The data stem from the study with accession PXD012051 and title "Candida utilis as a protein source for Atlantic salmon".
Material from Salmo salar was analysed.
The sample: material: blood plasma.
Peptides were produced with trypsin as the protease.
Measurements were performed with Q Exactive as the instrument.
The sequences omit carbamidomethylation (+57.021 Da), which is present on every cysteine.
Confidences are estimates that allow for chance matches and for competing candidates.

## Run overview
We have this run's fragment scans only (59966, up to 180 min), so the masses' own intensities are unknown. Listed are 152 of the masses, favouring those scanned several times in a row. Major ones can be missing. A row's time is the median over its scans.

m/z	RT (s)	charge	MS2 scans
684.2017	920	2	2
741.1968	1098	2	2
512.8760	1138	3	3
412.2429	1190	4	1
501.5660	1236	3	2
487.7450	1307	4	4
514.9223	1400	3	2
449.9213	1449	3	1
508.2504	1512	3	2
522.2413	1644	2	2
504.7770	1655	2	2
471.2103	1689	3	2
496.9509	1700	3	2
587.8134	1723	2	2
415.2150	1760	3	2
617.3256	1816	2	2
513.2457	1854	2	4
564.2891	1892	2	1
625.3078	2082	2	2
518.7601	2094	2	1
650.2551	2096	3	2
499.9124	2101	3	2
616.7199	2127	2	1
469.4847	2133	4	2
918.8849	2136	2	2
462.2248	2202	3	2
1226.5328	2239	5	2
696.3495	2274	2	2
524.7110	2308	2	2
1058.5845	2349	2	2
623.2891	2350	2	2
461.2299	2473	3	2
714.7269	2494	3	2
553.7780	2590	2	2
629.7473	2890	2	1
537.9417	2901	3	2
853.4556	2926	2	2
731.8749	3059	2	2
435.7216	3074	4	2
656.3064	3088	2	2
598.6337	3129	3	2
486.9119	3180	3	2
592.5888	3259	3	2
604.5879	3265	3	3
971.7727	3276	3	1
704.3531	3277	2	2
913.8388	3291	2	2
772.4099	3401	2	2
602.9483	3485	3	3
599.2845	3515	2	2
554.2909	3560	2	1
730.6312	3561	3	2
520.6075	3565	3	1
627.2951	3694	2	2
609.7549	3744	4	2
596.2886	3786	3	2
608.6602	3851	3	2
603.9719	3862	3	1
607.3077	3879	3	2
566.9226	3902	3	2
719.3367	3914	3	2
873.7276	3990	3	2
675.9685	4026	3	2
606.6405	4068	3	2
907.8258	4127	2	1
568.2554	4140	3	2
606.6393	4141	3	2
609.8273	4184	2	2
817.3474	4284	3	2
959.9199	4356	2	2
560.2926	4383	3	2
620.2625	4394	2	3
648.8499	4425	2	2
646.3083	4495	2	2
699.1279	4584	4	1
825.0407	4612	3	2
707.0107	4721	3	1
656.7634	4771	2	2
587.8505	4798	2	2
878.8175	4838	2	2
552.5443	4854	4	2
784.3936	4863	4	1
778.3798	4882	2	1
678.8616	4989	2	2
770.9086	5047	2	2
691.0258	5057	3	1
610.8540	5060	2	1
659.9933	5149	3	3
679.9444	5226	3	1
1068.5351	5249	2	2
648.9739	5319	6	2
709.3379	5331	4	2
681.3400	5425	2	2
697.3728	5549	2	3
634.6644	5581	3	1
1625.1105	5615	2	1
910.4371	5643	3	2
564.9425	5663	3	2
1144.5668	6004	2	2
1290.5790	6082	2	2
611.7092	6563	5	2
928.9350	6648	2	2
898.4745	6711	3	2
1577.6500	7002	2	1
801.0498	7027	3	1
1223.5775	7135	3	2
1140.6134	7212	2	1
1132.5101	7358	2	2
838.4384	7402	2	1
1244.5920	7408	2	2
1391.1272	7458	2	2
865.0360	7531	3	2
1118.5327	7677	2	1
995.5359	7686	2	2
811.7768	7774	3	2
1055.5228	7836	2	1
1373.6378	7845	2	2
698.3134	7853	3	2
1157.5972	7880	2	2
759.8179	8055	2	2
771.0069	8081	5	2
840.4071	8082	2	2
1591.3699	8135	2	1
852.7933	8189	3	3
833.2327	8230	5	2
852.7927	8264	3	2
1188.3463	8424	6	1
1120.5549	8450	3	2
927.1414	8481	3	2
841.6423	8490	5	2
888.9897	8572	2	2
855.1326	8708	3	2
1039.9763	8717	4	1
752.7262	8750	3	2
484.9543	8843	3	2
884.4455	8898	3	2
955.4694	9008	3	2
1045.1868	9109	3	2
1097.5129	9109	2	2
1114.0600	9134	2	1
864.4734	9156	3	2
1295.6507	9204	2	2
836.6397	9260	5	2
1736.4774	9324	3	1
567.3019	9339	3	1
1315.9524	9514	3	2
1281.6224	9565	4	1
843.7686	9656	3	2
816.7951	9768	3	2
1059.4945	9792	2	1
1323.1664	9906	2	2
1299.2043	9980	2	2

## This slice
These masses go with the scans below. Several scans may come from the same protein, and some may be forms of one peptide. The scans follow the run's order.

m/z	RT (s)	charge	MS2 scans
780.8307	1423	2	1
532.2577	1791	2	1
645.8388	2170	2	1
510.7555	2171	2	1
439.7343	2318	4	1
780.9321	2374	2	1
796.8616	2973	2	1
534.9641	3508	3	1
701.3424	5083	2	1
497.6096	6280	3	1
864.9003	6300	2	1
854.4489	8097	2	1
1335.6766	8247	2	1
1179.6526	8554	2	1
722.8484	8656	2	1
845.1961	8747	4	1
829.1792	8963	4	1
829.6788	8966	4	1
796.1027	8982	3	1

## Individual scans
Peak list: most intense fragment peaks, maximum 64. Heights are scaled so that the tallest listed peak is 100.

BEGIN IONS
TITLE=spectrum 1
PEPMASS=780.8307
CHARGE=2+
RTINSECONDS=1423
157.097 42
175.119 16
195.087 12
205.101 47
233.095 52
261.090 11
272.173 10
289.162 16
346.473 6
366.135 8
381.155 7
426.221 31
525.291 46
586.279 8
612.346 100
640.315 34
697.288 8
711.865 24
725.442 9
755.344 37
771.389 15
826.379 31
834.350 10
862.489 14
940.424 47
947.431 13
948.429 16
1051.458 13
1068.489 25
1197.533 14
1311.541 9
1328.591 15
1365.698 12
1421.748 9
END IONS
Rank 1: TMMEQNADDVHNR - 99%
Explained peaks: b2 at 233.095, a2 at 205.101, y8 at 940.424, y4 at 525.291, y6 at 755.344, y5 at 640.315, y3 at 426.221, y7 at 826.379, y9 at 1068.489, y2 at 289.162, y1 at 175.119, y10 at 1197.533, y9-NH3 at 1051.458, ME internal at 261.090, y11-NH3 at 1311.541

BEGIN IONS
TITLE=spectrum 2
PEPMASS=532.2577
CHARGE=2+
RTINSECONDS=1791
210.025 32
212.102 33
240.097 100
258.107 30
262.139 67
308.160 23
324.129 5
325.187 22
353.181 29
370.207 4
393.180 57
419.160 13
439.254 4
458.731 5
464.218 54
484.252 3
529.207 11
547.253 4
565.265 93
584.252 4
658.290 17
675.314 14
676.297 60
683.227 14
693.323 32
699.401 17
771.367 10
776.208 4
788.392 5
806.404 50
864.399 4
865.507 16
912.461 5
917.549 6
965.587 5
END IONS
Rank 1: EQLQTAMDK - 99%
Explained peaks: b2-H2O at 240.097, y5 at 565.265, y2 at 262.139, y6-NH3 at 676.297, y3 at 393.180, y4 at 464.218, y7 at 806.404, y6 at 693.323, b2 at 258.107, b3-H2O at 353.181, y6-H2O at 675.314, TAMD internal at 419.160, y7-H2O at 788.392, y8-H2O(2+) at 458.731, QLQ internal at 370.207, y5-H2O at 547.253

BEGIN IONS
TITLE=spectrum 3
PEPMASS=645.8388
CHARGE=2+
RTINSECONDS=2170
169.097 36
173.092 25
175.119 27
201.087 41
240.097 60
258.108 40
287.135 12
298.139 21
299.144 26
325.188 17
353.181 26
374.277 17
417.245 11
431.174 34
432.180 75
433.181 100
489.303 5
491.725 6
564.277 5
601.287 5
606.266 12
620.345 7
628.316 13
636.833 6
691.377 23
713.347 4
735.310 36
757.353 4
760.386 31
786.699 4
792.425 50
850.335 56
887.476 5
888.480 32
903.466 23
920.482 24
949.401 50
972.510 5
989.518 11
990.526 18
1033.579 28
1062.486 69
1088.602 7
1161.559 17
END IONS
Compared with scan 2, this peptide measures about 227.16 Da heavier. The peaks in common include scan 2's b2. Shifted by that mass: scan 2's y2 to 489.303 (y4 here), y3 to 620.345 (y5 here), y4 to 691.377 (y6 here), y5 to 792.425 (y7 here), y6 to 920.482 (y8 here).
Rank 1: EQLQTAMDKVK - 99%
Explained peaks: b2-H2O at 240.097, y7 at 792.425, b2 at 258.108, y9 at 1033.579, b3-H2O at 353.181, y8 at 920.482, y8-NH3 at 903.466, y6 at 691.377, y3 at 374.277, y5 at 620.345, precursor-H2O(2+) at 636.833, y4 at 489.303, b10-NH3(2+) at 564.277

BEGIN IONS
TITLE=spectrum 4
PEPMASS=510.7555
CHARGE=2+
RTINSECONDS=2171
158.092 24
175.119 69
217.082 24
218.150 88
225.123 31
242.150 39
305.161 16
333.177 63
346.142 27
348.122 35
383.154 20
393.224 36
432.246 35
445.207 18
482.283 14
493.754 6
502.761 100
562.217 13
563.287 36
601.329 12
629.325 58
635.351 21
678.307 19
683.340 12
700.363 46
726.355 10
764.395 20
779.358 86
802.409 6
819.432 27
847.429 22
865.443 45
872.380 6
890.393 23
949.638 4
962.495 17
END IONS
Rank 1: LQTDMVDAK - 99%
Explained peaks: y2 at 218.150, y7 at 779.358, y3 at 333.177, b2 at 242.150, y5 at 563.287, y4 at 432.246, TDM internal at 348.122, b2-NH3 at 225.123, DMV internal at 346.142, y8-NH3 at 890.393, y6 at 678.307, y8-H2O(2+) at 445.207

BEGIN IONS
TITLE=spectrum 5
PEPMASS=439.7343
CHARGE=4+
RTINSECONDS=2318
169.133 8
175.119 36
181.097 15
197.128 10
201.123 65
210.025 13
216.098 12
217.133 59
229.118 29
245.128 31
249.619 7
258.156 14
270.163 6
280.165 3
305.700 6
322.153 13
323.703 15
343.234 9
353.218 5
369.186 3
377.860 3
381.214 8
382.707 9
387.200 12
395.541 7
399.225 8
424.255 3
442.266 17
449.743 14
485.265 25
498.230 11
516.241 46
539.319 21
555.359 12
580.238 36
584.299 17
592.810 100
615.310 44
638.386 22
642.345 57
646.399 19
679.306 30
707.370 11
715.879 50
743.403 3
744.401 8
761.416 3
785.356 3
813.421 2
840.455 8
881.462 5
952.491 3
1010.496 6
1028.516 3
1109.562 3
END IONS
Rank 1: VEPFVSQAHDTTIRR - 99%
Explained peaks: y10(2+) at 592.810, a2 at 201.123, PF-CO internal at 217.133, y11(2+) at 642.345, y12(2+) at 715.879, y1 at 175.119, PF internal at 245.128, b2 at 229.118, y8(2+) at 485.265, y5 at 646.399, y10-NH3(2+) at 584.299, y5(2+) at 323.703, y7(2+) at 449.743, SQ internal at 216.098, y12-NH3(2+) at 707.370, y13(4+) at 382.707, y6(2+) at 381.214, y6-NH3 at 744.401, y10(3+) at 395.541, y7-NH3 at 881.462, y8-NH3 at 952.491

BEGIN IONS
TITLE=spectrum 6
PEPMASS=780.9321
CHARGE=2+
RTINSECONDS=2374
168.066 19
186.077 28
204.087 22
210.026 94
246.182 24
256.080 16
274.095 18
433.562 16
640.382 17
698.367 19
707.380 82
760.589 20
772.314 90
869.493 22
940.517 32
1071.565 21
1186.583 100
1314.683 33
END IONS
Rank 1: IREQLQTAMDKVK as its M+1 isotope - 99%
Explained peaks: b10 at 1186.583, b12(2+) at 707.380, b11 at 1314.683, b8 at 940.517, y2 at 246.182, b7 at 869.493, b9 at 1071.565, b12-H2O(2+) at 698.367, b5 at 640.382

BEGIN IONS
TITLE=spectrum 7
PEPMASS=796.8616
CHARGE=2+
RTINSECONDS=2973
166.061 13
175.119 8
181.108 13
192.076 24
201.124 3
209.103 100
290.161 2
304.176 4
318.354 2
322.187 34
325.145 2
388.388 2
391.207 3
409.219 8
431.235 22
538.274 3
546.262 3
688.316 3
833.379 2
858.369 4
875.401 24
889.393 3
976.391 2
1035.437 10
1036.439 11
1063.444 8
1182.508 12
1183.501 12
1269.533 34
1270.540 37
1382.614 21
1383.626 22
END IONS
Rank 1: no peptide assigned
Part of the spectrum fits: AHISFCPTMDQQR/2 at m/z 795.86, with y1 at 175.119, b2 at 209.103, b3 at 322.187, b4 at 409.219, y3 at 431.235, y4 at 546.262, y7 at 875.401, y8 at 1035.437, y9 at 1182.508, y10 at 1269.533, y11 at 1382.614

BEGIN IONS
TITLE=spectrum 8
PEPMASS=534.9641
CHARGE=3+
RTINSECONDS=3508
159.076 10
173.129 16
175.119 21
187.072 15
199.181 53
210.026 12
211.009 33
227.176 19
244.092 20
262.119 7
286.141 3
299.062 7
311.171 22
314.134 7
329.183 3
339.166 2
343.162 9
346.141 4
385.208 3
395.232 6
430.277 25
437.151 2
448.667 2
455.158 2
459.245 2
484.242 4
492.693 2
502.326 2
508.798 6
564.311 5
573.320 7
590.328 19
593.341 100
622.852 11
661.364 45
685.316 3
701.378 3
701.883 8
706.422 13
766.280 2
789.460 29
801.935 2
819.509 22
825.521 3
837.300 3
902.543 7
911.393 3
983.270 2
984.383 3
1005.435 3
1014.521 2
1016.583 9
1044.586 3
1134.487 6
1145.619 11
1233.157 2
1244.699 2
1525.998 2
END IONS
Rank 1: ADGLVENLKASQLSR as its M+2 isotope - 99%
Explained peaks: y6 at 661.364, y7 at 789.460, SQL-H2O internal at 311.171, y1 at 175.119, b3 at 244.092, y5 at 590.328, b2 at 187.072, y10 at 1145.619, y11(2+) at 622.852, a2 at 159.076, y9 at 1016.583, VEN internal at 343.162, y8 at 902.543, y10(2+) at 573.320, y9(2+) at 508.798, y7(2+) at 395.232, y10-H2O(2+) at 564.311, DGL internal at 286.141, DGLV internal at 385.208, SQL internal at 329.183, y11 at 1244.699, b4-H2O at 339.166

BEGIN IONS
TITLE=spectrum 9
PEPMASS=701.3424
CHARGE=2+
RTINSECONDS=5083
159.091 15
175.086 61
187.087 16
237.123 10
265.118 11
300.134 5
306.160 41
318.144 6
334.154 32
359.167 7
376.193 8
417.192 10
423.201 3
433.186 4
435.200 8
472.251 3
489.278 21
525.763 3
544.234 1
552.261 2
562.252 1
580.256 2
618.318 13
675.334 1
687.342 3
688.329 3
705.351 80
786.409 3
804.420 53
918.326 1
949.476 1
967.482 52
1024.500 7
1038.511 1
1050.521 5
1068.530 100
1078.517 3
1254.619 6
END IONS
Rank 1: FWTYVSEINSR - 99%
Explained peaks: y9 at 1068.530, y6 at 705.351, y7 at 804.420, y8 at 967.482, a2 at 306.160, b2 at 334.154, y4 at 489.278, imm. W at 159.091, y5 at 618.318, TY internal at 265.118, TY-CO internal at 237.123, b3-H2O at 417.192, b3 at 435.200, y3 at 376.193, y3-NH3 at 359.167, y10 at 1254.619, y9-H2O at 1050.521, y7-H2O at 786.409, y9-H2O(2+) at 525.763, y4-NH3 at 472.251, y6-NH3 at 688.329, y6-H2O at 687.342, b4-H2O at 580.256, y8-H2O at 949.476

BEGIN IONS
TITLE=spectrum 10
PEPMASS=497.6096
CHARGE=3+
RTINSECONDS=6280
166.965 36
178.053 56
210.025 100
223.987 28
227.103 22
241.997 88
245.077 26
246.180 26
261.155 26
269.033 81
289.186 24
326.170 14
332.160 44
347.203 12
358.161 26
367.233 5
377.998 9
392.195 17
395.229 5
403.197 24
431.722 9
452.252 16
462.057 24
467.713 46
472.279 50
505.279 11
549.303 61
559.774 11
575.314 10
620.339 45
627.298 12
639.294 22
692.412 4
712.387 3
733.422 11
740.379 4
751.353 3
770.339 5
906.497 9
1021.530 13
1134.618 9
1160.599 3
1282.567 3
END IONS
Rank 1: IDELSSLIAPYAAK - 90%
Explained peaks: y5 at 549.303, y6 at 620.339, b3 at 358.161, y3 at 289.186, y4 at 452.252, b6-H2O at 627.298, y7 at 733.422, b7-H2O at 740.379

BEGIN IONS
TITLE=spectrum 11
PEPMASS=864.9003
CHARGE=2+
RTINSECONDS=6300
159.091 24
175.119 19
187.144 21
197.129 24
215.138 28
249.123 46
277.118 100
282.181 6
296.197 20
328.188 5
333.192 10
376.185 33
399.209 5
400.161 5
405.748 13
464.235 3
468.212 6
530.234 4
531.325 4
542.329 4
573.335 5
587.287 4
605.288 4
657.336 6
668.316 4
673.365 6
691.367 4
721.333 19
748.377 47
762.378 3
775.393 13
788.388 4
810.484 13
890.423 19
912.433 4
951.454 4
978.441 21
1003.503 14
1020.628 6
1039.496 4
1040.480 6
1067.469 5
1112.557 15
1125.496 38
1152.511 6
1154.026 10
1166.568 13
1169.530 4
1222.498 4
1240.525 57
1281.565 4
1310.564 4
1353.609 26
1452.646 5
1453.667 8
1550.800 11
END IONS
Rank 1: FEVIDFDDGCGSVLR - 99%
Explained peaks: b2 at 277.118, y11 at 1240.525, y7 at 748.377, a2 at 249.123, y10 at 1125.496, b3 at 376.185, y12 at 1353.609, y1 at 175.119, VID internal at 328.188, y5 at 531.325

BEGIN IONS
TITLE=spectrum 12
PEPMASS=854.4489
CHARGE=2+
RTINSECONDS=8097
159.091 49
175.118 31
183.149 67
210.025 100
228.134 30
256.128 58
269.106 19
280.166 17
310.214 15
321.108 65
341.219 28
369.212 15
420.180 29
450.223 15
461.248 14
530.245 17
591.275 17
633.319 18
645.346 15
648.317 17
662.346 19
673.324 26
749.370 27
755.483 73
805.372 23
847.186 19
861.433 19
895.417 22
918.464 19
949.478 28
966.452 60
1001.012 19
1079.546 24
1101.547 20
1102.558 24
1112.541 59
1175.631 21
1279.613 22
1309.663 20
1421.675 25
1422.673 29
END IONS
Rank 1: unassigned

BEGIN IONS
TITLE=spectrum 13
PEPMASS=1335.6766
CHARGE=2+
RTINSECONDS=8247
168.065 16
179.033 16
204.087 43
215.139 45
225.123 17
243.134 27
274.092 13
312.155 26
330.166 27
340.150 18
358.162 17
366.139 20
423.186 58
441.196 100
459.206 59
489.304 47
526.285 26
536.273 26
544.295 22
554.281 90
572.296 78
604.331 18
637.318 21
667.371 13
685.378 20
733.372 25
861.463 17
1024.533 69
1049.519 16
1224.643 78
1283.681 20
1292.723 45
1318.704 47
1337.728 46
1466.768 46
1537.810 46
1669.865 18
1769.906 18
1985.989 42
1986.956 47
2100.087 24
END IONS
Rank 1: ELDTLITDTMAELTVYKEDIQTK - 99%
Explained peaks: b4-H2O at 441.196, b5-H2O at 554.281, y10 at 1224.643, b5 at 572.296, y8 at 1024.533, b4 at 459.206, y4 at 489.304, y11 at 1337.728, y12 at 1466.768, y13 at 1537.810, a2 at 215.139, y17 at 1985.989, a3 at 330.166, b2 at 243.134, y6 at 733.372, a5 at 544.295, b6 at 685.378, y15 at 1769.906, b3-H2O at 340.150, y5 at 604.331, b2-H2O at 225.123, y7 at 861.463, b3 at 358.162, b6-H2O at 667.371

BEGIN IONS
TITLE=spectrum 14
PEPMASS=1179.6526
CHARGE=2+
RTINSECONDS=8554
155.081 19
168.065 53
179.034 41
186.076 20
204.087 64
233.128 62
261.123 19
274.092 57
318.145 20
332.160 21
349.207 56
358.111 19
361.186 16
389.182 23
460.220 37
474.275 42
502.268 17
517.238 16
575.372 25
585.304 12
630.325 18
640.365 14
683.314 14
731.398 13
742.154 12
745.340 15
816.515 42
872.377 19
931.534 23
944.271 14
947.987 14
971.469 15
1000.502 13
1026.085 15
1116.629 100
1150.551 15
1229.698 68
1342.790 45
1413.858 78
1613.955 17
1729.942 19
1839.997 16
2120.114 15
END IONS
Rank 1: LGPYAQDTVALLGQDLQLLTTK - 99%
Explained peaks: y10 at 1116.629, y13 at 1413.858, y11 at 1229.698, PY-CO internal at 233.128, y3 at 349.207, y12 at 1342.790, y7 at 816.515, PYAQ internal at 460.220, y5 at 575.372, GPYA internal at 389.182, y8 at 931.534, PYA internal at 332.160, GPY internal at 318.145, GP internal at 155.081, PY internal at 261.123, b6 at 630.325, b5 at 502.268, y15 at 1613.955, y17-NH3 at 1839.997, b7 at 745.340

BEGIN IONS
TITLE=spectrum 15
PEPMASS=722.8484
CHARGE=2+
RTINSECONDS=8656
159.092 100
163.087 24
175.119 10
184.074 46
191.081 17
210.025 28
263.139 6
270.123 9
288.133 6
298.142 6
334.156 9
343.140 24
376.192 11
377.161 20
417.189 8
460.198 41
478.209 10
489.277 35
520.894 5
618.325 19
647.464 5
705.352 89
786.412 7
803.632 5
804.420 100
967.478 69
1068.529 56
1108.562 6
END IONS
Compared with scan 9, the neutral mass is about 43.01 Da heavier. Shared peaks include scan 9's y3, y4, y5, y6, y7, y8 and y9. Shifted by that mass: scan 9's b2 to 377.161, b3 to 478.209.
Rank 1: [Carbamyl]-FWTYVSEINSR - 90%
Explained peaks: y7 at 804.420, imm. W at 159.092, y6 at 705.352, y8 at 967.478, y9 at 1068.529, b3-H2O at 460.198, y4 at 489.277, a1 at 163.087, b2 at 377.161, y5 at 618.325, b1 at 191.081, y3 at 376.192, y1 at 175.119, b3 at 478.209, WT-H2O internal at 270.123, y7-H2O at 786.412, WT internal at 288.133, YV internal at 263.139

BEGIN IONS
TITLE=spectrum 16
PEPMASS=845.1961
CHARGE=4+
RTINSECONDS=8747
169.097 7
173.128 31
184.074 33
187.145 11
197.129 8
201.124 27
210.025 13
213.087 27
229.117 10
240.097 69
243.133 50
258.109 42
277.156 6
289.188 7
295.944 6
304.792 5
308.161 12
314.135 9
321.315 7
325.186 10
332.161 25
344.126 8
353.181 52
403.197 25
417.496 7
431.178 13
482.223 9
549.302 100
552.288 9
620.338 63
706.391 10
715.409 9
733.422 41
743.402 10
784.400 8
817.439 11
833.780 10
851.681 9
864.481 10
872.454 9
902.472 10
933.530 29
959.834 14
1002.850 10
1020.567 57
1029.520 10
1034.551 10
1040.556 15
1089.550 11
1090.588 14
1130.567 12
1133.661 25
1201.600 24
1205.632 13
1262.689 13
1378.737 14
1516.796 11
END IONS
Rank 1: EQLEATAEDLRTTLEGKIDELSSLIAPYAAK as its M+2 isotope - 90%
Explained peaks: y5 at 549.302, b2-H2O at 240.097, y6 at 620.338, y10 at 1020.567, b3-H2O at 353.181, LE internal at 243.133, b2 at 258.109, y7 at 733.422, y9 at 933.530, y2-NH3 at 201.124, APYA internal at 403.197, APY internal at 332.161, y11 at 1133.661, b25(2+) at 1378.737, y12 at 1262.689, DL internal at 229.117, b4-H2O at 482.223, y3 at 289.188, AP internal at 169.097

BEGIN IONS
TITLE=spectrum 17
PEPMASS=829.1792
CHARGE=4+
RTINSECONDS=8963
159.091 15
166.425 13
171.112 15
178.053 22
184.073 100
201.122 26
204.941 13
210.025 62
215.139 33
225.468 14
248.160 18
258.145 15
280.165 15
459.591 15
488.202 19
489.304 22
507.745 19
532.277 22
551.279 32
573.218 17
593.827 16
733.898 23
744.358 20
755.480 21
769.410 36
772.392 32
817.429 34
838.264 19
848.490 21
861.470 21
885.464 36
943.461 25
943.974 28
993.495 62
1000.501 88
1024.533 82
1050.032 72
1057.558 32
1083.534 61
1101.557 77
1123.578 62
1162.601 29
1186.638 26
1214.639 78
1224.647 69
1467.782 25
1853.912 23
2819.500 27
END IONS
Rank 1: ASQLSRELDTLITDTMAELTVYKEDIQTK as its M+1 isotope - 99%
Explained peaks: b9 at 1000.501, y8 at 1024.533, b11 at 1214.639, b10 at 1101.557, y18(2+) at 1050.032, y10 at 1224.647, y17(2+) at 993.495, b10-H2O at 1083.534, y13(2+) at 769.410, b8 at 885.464, TL internal at 215.139, b7 at 772.392, b10(2+) at 551.279, LS internal at 201.122, a11 at 1186.638, y12(2+) at 733.898, y4 at 489.304, y7 at 861.470, y2 at 248.160, KE internal at 258.145

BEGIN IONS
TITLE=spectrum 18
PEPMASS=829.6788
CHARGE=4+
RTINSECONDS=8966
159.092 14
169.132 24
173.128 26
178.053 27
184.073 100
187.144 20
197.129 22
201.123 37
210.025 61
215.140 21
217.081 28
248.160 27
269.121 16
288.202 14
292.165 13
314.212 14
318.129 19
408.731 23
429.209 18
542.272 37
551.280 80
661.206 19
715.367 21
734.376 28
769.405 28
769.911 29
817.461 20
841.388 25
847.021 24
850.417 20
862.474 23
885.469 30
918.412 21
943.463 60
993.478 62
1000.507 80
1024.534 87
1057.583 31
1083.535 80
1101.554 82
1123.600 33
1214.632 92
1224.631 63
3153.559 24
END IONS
Rank 1: ASQLSRELDTLITDTMAELTVYKEDIQTK as its M+3 isotope - 90%
Explained peaks: b11 at 1214.632, y8 at 1024.534, b10 at 1101.554, b9 at 1000.507, b10-H2O at 1083.535, b10(2+) at 551.280, y10 at 1224.631, y17(2+) at 993.478, b10-H2O(2+) at 542.272, LS internal at 201.123, y9 at 1123.600, b8 at 885.469, y13(2+) isotope at 769.911, DT internal at 217.081, y13(2+) at 769.405, y2 at 248.160, LS-CO internal at 173.128, TL-H2O internal at 197.129, TL internal at 215.140, y6-H2O at 715.367, TL-CO internal at 187.144, TDT internal at 318.129, b3-H2O at 269.121, YK internal at 292.165

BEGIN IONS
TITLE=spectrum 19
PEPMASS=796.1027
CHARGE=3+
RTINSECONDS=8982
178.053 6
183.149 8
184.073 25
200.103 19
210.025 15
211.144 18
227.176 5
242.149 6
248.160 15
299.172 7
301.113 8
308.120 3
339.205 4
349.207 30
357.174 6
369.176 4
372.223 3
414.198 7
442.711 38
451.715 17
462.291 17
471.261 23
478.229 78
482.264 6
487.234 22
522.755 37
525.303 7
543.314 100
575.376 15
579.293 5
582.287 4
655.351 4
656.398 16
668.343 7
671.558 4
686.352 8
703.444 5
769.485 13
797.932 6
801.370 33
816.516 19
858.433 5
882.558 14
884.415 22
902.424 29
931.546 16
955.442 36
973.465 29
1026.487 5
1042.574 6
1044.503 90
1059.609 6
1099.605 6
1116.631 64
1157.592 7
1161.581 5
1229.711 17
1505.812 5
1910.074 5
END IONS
Rank 1: LGPYAQDT[Formyl]VALLGQDLQLLTTK - 30% / [Formyl]-LGPYAQDTVALLGQDLQLLTTK - 20%
These differ only in where the modification sits.
Explained peaks (top candidate): b10 at 1044.503, y10 at 1116.631, b9-H2O at 955.442, y3 at 349.207, b9 at 973.465, y7 at 816.516, y11 at 1229.711, y4 at 462.291, y8 at 931.546, y2 at 248.160, y5 at 575.376, GQD internal at 301.113, LGQD internal at 414.198, LGQ internal at 299.172, b11 at 1157.592, y9 at 1059.609, y10-NH3 at 1099.605, y9-NH3 at 1042.574, b10-H2O at 1026.487, y6 at 703.444

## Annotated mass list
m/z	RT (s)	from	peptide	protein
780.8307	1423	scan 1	TMMEQNADDVHNR	a variant or close relative of apoeb
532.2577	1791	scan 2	EQLQTAMDK	apoeb
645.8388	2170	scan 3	EQLQTAMDKVK	apoeb
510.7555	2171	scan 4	LQTDMVDAK	apoeb
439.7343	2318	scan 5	VEPFVSQAHDTTIRR	apoeb
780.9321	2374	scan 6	IREQLQTAMDKVK as its M+1 isotope	apoeb
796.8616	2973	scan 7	no label	-
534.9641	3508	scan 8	ADGLVENLKASQLSR as its M+2 isotope	apoeb
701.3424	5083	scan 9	FWTYVSEINSR	apoeb
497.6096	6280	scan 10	IDELSSLIAPYAAK	apoeb
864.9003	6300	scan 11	FEVIDFDDGCGSVLR	Receptor-type tyrosine-protein phosphatase F (A0ABM3CV27)
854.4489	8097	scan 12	no label	-
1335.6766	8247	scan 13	ELDTLITDTMAELTVYKEDIQTK	apoeb
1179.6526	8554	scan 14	LGPYAQDTVALLGQDLQLLTTK	apoeb
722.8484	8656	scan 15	[Carbamyl]-FWTYVSEINSR	apoeb
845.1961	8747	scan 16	EQLEATAEDLRTTLEGKIDELSSLIAPYAAK as its M+2 isotope	apoeb
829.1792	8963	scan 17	ASQLSRELDTLITDTMAELTVYKEDIQTK as its M+1 isotope	apoeb
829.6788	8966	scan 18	ASQLSRELDTLITDTMAELTVYKEDIQTK as its M+3 isotope	apoeb
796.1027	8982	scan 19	LGPYAQDT[Formyl]VALLGQDLQLLTTK (only a guess)	apoeb, if the peptide is right

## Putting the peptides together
- Scans 1, 2, 3, 4, 5, 6, 8, 9, 10, 13, 14, 15, 16, 17 and 18: 13 peptides of Apolipoprotein Eb (apoeb, A0A1S3N6Y0) or of its close relatives. Scan 19 may belong here too.